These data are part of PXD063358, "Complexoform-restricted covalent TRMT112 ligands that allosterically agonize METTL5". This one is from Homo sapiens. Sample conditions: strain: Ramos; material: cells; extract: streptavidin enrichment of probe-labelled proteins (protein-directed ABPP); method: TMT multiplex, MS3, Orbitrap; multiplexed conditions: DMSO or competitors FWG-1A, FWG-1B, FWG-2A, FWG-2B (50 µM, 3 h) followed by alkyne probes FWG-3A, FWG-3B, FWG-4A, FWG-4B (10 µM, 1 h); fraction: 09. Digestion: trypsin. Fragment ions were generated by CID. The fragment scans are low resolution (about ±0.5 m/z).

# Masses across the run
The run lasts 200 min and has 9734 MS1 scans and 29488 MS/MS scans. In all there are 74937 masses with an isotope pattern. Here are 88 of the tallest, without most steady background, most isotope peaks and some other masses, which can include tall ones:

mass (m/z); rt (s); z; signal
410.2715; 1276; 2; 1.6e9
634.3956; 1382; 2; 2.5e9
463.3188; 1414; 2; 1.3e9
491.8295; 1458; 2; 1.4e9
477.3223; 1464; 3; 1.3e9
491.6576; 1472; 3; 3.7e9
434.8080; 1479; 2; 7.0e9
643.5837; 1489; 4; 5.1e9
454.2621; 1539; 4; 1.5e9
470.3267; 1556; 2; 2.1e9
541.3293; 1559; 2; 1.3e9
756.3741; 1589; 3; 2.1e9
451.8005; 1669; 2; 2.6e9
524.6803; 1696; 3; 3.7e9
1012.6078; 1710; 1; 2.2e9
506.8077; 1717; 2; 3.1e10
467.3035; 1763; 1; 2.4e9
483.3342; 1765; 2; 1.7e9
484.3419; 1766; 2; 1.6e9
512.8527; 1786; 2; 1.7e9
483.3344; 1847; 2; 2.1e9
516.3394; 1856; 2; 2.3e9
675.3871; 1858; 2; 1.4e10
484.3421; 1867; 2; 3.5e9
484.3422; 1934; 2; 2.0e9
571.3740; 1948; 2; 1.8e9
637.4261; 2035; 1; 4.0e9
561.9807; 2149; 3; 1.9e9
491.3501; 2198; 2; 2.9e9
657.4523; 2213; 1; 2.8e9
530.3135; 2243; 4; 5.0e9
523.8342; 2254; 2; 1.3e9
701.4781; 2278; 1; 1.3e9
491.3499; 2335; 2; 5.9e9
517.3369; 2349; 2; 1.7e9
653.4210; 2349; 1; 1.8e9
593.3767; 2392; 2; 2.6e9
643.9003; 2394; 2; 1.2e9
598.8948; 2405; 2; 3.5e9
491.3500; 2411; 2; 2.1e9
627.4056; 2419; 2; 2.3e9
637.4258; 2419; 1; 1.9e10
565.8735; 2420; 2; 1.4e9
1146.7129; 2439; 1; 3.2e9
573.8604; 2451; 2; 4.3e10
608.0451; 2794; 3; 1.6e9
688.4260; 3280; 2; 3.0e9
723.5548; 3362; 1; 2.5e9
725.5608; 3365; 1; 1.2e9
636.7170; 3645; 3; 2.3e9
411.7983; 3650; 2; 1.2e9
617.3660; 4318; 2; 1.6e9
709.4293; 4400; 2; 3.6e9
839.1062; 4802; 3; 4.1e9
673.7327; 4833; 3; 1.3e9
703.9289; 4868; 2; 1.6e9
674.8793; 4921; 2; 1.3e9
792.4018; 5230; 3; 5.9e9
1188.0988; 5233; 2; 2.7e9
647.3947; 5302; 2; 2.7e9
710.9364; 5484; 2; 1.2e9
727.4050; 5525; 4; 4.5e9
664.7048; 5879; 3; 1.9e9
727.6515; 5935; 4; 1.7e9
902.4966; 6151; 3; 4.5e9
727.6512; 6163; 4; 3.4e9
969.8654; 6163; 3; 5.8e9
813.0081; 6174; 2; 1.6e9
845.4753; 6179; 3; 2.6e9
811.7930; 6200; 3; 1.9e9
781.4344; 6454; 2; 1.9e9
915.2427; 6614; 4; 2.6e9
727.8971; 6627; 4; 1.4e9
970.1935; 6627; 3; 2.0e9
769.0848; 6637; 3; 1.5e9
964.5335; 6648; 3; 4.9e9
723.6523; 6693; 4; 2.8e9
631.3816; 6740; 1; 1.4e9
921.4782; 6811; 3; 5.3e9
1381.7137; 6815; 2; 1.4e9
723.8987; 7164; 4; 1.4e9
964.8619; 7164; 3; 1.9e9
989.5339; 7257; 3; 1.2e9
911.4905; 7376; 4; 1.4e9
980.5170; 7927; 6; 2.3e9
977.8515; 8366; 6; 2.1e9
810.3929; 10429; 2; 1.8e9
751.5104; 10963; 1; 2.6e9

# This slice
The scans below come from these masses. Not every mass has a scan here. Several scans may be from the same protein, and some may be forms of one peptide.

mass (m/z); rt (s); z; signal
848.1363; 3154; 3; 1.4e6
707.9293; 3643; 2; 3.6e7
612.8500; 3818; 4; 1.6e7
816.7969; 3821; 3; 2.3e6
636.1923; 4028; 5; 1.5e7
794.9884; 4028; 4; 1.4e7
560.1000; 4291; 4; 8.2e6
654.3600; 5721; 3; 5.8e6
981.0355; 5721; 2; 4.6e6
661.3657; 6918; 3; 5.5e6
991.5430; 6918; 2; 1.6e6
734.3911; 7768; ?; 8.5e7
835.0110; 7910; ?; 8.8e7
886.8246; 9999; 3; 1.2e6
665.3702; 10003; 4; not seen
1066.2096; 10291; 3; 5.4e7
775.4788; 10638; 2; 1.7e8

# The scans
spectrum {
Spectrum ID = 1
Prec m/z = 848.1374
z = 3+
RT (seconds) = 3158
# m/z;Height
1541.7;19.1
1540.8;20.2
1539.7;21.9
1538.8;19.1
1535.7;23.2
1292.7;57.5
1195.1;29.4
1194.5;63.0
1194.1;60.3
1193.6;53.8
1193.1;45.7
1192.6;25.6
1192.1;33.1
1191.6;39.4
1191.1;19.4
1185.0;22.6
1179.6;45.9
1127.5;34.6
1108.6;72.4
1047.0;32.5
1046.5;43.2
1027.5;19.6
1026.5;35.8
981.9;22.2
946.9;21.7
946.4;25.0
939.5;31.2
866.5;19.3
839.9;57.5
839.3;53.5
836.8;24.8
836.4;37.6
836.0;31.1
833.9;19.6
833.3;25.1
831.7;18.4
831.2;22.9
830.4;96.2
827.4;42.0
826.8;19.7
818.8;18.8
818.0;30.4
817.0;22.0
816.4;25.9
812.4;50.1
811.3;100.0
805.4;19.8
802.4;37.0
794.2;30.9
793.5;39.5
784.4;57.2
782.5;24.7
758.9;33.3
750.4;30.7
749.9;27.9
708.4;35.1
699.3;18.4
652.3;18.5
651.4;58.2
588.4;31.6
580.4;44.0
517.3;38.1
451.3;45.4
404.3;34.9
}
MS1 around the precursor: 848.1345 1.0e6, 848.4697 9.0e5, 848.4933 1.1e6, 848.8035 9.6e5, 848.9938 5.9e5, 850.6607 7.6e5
Identified fragments: y1 at 451.3; y2 at 580.4; y3 at 651.4; y4 at 811.3; y5 at 939.5; y6 at 1026.5; y7 at 1127.5; y11^2 at 782.5; y12^2 at 839.3; b7^2 at 708.4; b8^2 at 758.9; b9^2 at 802.4; b11^2 at 946.4; b12^2 at 981.9; b13^2 at 1046.5; b8-H2O^2 at 749.9; b9-H2O^2 or y4-H2O at 793.5; b2 or b10^2 at 866.5; y3 isotope at 652.3; y4 isotope at 812.4; y6 isotope at 1027.5
Possible sequences: {"[+304.2071]-K[+304.2071]ELFSTTTSQC[+57.0215]AEK[+304.2071]": 0.99}

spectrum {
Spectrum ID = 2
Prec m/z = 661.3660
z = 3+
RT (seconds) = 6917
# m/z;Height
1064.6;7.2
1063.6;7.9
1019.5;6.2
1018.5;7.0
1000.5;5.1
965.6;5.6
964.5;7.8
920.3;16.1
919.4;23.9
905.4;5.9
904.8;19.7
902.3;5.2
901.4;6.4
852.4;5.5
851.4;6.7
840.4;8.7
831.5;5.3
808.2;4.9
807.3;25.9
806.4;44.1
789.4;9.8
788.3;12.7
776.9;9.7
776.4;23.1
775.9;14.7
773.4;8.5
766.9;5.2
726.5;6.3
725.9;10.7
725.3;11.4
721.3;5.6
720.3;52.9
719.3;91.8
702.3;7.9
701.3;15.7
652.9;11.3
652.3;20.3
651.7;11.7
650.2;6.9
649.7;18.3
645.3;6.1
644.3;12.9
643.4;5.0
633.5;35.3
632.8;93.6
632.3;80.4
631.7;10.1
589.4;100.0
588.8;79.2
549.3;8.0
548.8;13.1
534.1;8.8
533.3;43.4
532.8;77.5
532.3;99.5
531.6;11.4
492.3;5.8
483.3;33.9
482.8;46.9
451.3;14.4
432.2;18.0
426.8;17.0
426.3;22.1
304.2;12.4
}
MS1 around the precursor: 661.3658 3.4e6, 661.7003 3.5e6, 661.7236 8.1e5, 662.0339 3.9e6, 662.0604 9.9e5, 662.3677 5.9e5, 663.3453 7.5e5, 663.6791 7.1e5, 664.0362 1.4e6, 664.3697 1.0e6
Identified fragments: y2 at 304.2; y3 at 432.2; y4 at 533.3; y6 at 719.3; y7 at 806.4; y8 at 919.4; y9 at 1018.5; b3 at 652.3; b5 at 851.4; b5^2 at 426.3; b6 at 964.5; b7 at 1063.6; b7^2 at 532.3; b8^2 at 588.8; b9^2 at 632.8; b11^2 at 725.3; b12^2 at 776.4; b13^2 at 840.4; y5-H2O at 644.3; y6-H2O at 701.3; y7-H2O at 788.3; y8-H2O at 901.4; y8-H2O^2 at 451.3; y9-H2O at 1000.5; b12-H2O^2 at 766.9; y4 isotope at 534.1; y6 isotope at 720.3; y7 isotope at 807.3; y8 isotope at 920.3; b6 isotope at 965.6
Possible sequences: {"[+304.2071]-SFLQALVLSGETQER": 0.99}

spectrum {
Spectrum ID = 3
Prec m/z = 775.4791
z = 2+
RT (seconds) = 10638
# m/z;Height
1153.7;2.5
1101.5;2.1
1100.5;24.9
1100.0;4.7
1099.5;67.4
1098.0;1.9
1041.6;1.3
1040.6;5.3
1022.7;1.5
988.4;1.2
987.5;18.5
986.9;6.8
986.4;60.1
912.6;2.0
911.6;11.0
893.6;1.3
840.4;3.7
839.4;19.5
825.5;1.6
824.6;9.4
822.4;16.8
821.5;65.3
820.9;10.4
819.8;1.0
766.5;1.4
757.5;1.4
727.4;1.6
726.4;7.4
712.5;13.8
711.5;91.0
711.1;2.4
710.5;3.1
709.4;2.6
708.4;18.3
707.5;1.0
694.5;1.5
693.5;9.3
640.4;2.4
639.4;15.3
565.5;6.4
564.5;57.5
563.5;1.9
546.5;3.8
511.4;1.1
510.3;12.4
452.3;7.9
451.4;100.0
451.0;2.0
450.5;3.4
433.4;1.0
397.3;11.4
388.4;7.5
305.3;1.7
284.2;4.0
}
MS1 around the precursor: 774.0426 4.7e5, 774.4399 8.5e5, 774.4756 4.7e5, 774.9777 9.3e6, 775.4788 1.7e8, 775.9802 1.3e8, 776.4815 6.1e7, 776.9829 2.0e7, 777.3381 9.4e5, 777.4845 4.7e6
Identified fragments: y1 at 451.4; y2 at 564.5; y3 at 711.5; y4 at 824.6; y5 at 911.6; y6 at 1040.6; y7 at 1153.7; b3 at 284.2; b4 at 397.3; b5 at 510.3; b6 at 639.4; b7 at 726.4; b8 at 839.4; b9 at 986.4; b10 at 1099.5; y2-H2O at 546.5; y3-H2O at 693.5; y6-H2O at 1022.7; b7-H2O at 708.4; b8-H2O at 821.5; y1 isotope at 452.3; b5 isotope at 511.4; y2 isotope at 565.5; b6 isotope at 640.4; y3 isotope at 712.5; b7 isotope at 727.4; b8-H2O isotope at 822.4; y4 isotope at 825.5; b8 isotope at 840.4; y5 isotope at 912.6; y6 isotope at 1041.6
Possible sequences: {"[+42.0106]-AAVILESIFLK[+304.2071]": 0.99}

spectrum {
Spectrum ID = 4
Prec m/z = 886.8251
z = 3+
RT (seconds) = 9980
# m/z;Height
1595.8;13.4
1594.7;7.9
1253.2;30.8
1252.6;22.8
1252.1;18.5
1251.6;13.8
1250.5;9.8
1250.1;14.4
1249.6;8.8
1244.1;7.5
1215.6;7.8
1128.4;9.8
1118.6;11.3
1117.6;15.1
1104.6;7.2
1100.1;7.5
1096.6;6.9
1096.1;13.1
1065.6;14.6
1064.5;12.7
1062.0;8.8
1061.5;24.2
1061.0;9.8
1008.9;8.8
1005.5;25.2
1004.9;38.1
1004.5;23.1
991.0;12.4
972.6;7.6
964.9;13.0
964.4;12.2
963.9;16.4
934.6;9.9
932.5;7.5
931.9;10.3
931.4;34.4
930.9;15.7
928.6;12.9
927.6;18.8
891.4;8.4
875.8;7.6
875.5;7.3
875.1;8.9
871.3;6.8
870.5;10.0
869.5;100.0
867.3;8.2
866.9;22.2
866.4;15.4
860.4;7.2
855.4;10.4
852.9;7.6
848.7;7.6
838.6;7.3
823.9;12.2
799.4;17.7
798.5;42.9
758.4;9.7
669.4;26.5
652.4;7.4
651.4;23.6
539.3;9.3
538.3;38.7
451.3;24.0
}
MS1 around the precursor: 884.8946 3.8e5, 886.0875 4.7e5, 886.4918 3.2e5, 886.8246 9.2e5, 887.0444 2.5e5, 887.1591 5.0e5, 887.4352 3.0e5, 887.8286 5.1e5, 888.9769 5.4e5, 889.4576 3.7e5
Identified fragments: y1 at 451.3; y2 at 538.3; y3 at 651.4; y4 at 798.5; y5 at 927.6; y6 at 1064.5; y17^2 at 1128.4; b6 at 891.4; b8 at 1117.6; b12 at 1594.7; b13^2 at 866.9; b14^2 at 931.4; b15^2 at 1004.9; b16^2 at 1061.5; b17^2 at 1104.6; y12-H2O^2 at 875.5; b17-NH3^2 or b17-H2O^2 at 1096.1; y2 isotope at 539.3; y3 isotope at 652.4; y4 isotope at 799.4; y5 isotope at 928.6; b8 isotope at 1118.6
Possible sequences: {"[+304.2071]-VGLTSEILNSFEHEFLSK[+304.2071]": 0.99}

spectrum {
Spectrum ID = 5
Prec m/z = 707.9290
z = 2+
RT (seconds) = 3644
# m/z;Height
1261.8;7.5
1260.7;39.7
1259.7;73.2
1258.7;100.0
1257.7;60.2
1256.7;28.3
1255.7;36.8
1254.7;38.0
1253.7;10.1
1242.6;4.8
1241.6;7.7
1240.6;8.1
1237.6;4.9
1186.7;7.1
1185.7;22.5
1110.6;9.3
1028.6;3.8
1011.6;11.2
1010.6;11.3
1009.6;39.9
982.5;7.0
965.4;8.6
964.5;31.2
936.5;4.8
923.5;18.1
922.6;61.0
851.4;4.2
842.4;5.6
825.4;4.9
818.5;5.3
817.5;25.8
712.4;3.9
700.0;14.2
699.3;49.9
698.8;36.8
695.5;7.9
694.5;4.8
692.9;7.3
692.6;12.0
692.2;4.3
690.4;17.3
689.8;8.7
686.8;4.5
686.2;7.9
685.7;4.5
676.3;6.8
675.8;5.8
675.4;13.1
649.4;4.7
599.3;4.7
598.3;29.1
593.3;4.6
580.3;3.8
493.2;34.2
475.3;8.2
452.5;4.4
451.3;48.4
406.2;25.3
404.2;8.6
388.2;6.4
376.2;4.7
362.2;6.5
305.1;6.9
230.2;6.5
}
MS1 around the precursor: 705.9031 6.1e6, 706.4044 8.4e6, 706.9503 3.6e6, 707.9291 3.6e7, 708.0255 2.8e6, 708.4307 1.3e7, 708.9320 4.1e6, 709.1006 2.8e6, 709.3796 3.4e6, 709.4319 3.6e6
Identified fragments: y1 at 451.3; y2 at 598.3; y3 at 712.4; y4 at 825.4; y5 at 922.6; y6 at 1009.6; b1 at 406.2; b2 at 493.2; b5 at 817.5; b6 at 964.5; y2-H2O at 580.3; y3-H2O at 694.5; b2-H2O at 475.3; a6 at 936.5; prec-H2O^2 at 699.3; y1 isotope at 452.5; y2 isotope at 599.3; b5 isotope at 818.5; y5 isotope at 923.5; b6 isotope at 965.4; y6 isotope at 1010.6
Possible sequences: {"[+304.2071]-TSPLNFK[+304.2071]": 0.99}

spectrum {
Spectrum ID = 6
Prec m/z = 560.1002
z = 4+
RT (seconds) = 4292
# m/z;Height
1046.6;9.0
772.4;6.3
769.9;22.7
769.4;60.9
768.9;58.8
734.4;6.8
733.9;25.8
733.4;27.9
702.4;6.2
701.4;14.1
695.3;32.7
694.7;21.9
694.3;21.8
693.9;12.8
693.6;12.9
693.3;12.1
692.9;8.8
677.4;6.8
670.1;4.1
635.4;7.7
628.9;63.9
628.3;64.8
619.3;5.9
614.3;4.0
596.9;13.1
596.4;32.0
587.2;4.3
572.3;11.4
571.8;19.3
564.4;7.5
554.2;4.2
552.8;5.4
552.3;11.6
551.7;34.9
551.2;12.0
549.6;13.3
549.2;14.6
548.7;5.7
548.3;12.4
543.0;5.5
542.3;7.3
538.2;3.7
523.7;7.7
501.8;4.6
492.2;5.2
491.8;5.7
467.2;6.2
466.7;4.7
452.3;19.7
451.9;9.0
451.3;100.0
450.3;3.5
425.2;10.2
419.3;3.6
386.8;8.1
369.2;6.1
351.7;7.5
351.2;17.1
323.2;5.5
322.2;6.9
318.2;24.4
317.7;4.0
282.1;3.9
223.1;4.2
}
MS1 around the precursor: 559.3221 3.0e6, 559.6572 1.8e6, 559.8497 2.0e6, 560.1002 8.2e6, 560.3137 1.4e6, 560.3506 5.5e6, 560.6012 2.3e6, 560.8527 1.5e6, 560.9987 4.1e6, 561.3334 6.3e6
Identified fragments: y1 at 451.3; y2 at 564.4; y3 at 701.4; y3^2 at 351.2; y4 at 772.4; y4^2 at 386.8; y6^2 at 491.8; y7^2 at 548.3; b4^2 at 571.8; b5^2 at 628.3; b7^2 at 733.4; b8^2 at 769.4; b10^3 at 596.4; y3 isotope at 702.4
Possible sequences: {"[+304.2071]-K[+304.2071]FEEIPIAHIK[+304.2071]": 0.99}

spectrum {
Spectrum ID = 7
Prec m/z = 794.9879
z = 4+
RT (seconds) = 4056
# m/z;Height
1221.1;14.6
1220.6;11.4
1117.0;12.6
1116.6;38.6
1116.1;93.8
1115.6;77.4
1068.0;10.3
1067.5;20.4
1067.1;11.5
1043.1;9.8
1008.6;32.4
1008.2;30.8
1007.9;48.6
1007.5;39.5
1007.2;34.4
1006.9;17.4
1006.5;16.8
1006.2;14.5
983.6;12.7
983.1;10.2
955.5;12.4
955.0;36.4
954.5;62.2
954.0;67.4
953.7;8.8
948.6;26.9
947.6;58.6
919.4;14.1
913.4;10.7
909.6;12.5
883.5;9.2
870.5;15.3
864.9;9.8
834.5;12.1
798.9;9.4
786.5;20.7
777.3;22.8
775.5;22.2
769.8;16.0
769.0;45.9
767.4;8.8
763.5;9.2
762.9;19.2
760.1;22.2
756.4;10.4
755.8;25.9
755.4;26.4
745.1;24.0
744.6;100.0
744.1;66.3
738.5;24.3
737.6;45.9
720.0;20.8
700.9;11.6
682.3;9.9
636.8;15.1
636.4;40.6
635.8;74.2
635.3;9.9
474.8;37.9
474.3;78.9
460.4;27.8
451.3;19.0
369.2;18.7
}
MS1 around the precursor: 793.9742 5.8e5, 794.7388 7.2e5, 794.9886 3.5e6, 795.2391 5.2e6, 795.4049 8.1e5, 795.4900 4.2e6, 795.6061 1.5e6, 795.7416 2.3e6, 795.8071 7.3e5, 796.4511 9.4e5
Identified fragments: y1 at 451.3; y2 at 883.5; y7^2 at 700.9; y9^2 at 798.9; y11^2 at 870.5; y13^2 at 954.0; y15^2 at 1067.5; y16^2 at 1116.1; y18^2 at 1221.1; b1 at 737.6; b1^2 at 369.2; b3 at 947.6; b3^2 at 474.3; b6^2 at 635.8; b8^2 at 720.0; b9^2 at 755.4; b14^2 at 983.6; y10^2 or b2 at 834.5; b1 isotope at 738.5; b3 isotope at 948.6
Possible sequences: {"[+304.2071]-K[+304.2071]PLPPEPAAAPVSTSELK[+304.2071]K[+304.2071]": 0.99}

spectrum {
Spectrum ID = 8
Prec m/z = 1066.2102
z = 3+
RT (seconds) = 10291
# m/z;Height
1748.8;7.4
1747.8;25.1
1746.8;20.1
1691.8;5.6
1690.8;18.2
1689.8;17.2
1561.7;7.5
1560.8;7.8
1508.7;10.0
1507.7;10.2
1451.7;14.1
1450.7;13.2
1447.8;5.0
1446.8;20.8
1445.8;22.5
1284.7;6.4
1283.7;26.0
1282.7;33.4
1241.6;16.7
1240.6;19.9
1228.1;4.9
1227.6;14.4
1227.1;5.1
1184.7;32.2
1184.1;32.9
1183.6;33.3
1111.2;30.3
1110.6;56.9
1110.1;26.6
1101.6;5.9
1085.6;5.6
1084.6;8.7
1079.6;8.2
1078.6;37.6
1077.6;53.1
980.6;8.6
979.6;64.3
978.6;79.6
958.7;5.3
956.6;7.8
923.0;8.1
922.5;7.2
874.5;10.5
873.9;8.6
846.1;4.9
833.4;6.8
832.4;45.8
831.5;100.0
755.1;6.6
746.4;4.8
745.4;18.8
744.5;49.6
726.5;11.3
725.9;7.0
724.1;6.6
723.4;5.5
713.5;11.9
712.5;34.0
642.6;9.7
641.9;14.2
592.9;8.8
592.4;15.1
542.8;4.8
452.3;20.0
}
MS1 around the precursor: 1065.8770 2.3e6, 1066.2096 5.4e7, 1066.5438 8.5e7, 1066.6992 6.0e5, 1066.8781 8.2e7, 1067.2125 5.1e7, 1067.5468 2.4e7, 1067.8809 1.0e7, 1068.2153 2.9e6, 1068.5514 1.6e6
Identified fragments: y6 at 744.5; y7 at 831.5; y8 at 978.6; y9 at 1077.6; y10 at 1240.6; y12 at 1450.7; y12^2 at 725.9; y13 at 1507.7; b1 at 452.3; b3 at 712.5; b5 at 956.6; b6 at 1084.6; b6^2 at 542.8; b7^2 at 592.4; b8 at 1282.7; b8^2 at 641.9; b9 at 1445.8; b9^2 at 723.4; b10 at 1560.8; b11 at 1689.8; b12 at 1746.8; b12^2 at 873.9; b13^2 at 922.5; b16^2 at 1110.1; b18^2 at 1227.6; b7 or b17^2 at 1183.6; b3 isotope at 713.5; y6 isotope at 745.4; y7 isotope at 832.4; y9 isotope at 1078.6; b6 isotope at 1085.6; y10 isotope at 1241.6; b8 isotope at 1283.7; b9 isotope at 1446.8; y12 isotope at 1451.7; y13 isotope at 1508.7; b10 isotope at 1561.7; b11 isotope at 1690.8; b12 isotope at 1747.8
Possible sequences: {"[+304.2071]-FPYPFQVVYDEGPLYVFSPTEELR": 0.99}

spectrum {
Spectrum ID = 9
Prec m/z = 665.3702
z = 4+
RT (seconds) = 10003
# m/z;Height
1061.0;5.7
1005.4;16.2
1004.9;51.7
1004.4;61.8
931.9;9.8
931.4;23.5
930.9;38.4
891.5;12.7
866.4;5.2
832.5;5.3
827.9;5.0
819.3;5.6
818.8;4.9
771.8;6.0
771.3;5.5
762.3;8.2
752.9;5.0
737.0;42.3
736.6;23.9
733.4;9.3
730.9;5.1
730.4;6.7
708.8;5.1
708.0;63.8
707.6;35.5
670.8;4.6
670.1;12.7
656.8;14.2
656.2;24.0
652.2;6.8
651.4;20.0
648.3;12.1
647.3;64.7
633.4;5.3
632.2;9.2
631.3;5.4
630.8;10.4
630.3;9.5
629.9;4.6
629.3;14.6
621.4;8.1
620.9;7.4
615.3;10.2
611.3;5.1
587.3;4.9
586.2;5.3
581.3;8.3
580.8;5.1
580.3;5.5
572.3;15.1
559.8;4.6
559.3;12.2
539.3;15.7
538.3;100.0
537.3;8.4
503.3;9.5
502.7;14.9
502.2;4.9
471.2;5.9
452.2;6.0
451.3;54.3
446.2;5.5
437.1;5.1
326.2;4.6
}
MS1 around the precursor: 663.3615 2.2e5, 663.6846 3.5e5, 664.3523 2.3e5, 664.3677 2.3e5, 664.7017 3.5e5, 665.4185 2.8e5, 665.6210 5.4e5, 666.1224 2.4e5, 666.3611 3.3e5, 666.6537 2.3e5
Same neutral mass as scan 4, at another charge and at about the same time. The peaks in common include that scan's b6, b13^2, b14^2, b16^2, y1, y2 and y3.
Identified fragments: y1 at 451.3; y2 at 538.3; y3 at 651.4; y3^2 at 326.2; y8^2 at 670.8; y10^2 at 771.3; y11^2 at 827.9; b6 at 891.5; b8^2 at 559.3; b13^2 at 866.4; b14^2 at 930.9; b15^2 at 1004.4; b16^2 at 1061.0; b11^2 or y16^3 at 733.4; b5 or y10-H2O^2 at 762.3; y1 isotope at 452.2; y2 isotope at 539.3; y3 isotope at 652.2
Possible sequences: {"[+304.2071]-VGLTSEILNSFEHEFLSK[+304.2071]": 0.99}

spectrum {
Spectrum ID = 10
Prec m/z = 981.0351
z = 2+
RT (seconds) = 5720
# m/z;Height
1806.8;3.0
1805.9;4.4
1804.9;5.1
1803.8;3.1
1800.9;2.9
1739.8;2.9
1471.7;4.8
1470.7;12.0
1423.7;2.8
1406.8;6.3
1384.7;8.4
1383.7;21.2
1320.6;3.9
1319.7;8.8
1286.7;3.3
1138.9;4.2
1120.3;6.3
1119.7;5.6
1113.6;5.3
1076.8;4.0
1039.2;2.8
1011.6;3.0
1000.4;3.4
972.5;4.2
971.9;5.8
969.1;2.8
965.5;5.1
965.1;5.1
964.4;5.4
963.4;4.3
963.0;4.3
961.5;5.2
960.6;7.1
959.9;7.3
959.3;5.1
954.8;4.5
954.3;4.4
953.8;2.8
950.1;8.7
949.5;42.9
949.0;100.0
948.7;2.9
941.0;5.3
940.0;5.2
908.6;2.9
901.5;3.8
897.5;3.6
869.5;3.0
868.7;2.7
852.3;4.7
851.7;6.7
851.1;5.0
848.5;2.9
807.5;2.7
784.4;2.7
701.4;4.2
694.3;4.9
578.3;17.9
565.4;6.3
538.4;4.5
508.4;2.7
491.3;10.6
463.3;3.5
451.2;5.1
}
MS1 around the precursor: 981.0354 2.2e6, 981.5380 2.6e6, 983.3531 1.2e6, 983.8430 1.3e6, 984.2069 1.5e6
Identified fragments: y1 at 451.2; y2 at 538.4; y3 at 701.4; y4 at 848.5; y8 at 1286.7; y9 at 1383.7; y10 at 1470.7; b1 at 491.3; b2 at 578.3; b5 at 901.5; b6 at 1000.4; b7 at 1113.6; b9 at 1423.7; a1 at 463.3; y9 isotope at 1384.7; y10 isotope at 1471.7
Possible sequences: {"[+304.2071]-WSPPEVLM[+15.9949]YSK[+304.2071]": 0.99}

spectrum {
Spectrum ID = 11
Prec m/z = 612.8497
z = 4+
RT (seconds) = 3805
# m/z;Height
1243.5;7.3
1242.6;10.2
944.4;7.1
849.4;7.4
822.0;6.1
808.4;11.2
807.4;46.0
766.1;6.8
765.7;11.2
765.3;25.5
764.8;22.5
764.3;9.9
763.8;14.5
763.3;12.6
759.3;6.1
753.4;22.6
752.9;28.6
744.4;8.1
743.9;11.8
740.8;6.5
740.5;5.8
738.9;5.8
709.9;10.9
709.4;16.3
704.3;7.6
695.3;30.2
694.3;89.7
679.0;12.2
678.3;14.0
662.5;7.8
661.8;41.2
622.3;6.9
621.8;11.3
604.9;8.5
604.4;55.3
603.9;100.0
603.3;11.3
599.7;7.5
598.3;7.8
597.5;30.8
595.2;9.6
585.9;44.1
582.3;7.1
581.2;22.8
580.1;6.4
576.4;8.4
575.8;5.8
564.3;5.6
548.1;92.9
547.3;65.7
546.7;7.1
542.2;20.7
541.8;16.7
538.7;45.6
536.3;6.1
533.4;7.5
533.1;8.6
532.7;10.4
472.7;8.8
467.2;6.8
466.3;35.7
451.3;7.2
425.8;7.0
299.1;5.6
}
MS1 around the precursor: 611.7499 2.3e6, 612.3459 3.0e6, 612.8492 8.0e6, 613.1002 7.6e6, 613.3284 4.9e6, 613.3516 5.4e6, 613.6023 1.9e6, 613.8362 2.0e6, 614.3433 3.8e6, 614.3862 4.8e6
Identified fragments: y3 at 466.3; y4 at 581.2; y5 at 694.3; y6 at 807.4; y7 at 944.4; y7^2 at 472.7; y10 at 1242.6; y10^2 at 621.8; y11^2 at 678.3; b2^2 at 425.8; b4^2 at 547.3; b5^2 at 603.9; b7^2 at 709.4; b8^2 at 752.9; b10^3 at 585.9; b12^3 at 661.8; b8-H2O^2 at 743.9; y3 isotope at 467.2; y4 isotope at 582.3; y5 isotope at 695.3; y6 isotope at 808.4; y10 isotope at 1243.5
Possible sequences: {"[+304.2071]-LK[+304.2071]NEIPNSHILDQYR": 0.99}

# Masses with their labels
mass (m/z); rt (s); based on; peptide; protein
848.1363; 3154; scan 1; [+304.2071]-K[+304.2071]ELFSTTTSQC[+57.0215]AEK[+304.2071]; WDR91
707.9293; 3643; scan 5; [+304.2071]-TSPLNFK[+304.2071]; BTK
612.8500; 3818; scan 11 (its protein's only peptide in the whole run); [+304.2071]-LK[+304.2071]NEIPNSHILDQYR; CBS (rests on one peptide)
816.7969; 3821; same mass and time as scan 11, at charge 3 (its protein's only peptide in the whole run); [+304.2071]-LK[+304.2071]NEIPNSHILDQYR; CBS (rests on one peptide)
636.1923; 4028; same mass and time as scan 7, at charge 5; [+304.2071]-K[+304.2071]PLPPEPAAAPVSTSELK[+304.2071]K[+304.2071]; BTK
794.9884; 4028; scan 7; [+304.2071]-K[+304.2071]PLPPEPAAAPVSTSELK[+304.2071]K[+304.2071]; BTK
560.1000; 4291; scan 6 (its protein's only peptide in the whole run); [+304.2071]-K[+304.2071]FEEIPIAHIK[+304.2071]; MRPS11 (rests on one peptide)
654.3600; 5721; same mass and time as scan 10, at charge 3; [+304.2071]-WSPPEVLM[+15.9949]YSK[+304.2071]; BTK
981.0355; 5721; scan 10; [+304.2071]-WSPPEVLM[+15.9949]YSK[+304.2071]; BTK
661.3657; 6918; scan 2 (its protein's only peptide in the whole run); [+304.2071]-SFLQALVLSGETQER; PSD4 (rests on one peptide)
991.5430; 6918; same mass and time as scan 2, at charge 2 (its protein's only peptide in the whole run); [+304.2071]-SFLQALVLSGETQER; PSD4 (rests on one peptide)
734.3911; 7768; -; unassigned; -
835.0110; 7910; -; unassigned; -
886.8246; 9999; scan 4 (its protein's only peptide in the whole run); [+304.2071]-VGLTSEILNSFEHEFLSK[+304.2071]; POLA2 (rests on one peptide)
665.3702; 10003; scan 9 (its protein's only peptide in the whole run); [+304.2071]-VGLTSEILNSFEHEFLSK[+304.2071]; POLA2 (rests on one peptide)
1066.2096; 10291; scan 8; [+304.2071]-FPYPFQVVYDEGPLYVFSPTEELR; BTK
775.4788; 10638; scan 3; [+42.0106]-AAVILESIFLK[+304.2071]; BTK

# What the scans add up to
- Scans 3, 5, 7, 8 and 10: 5 peptides of Tyrosine-protein kinase BTK (BTK, Q06187). These scans cover residues 2-12, 20-26, 98-121, 200-218 and 563-573 of its 659 residues.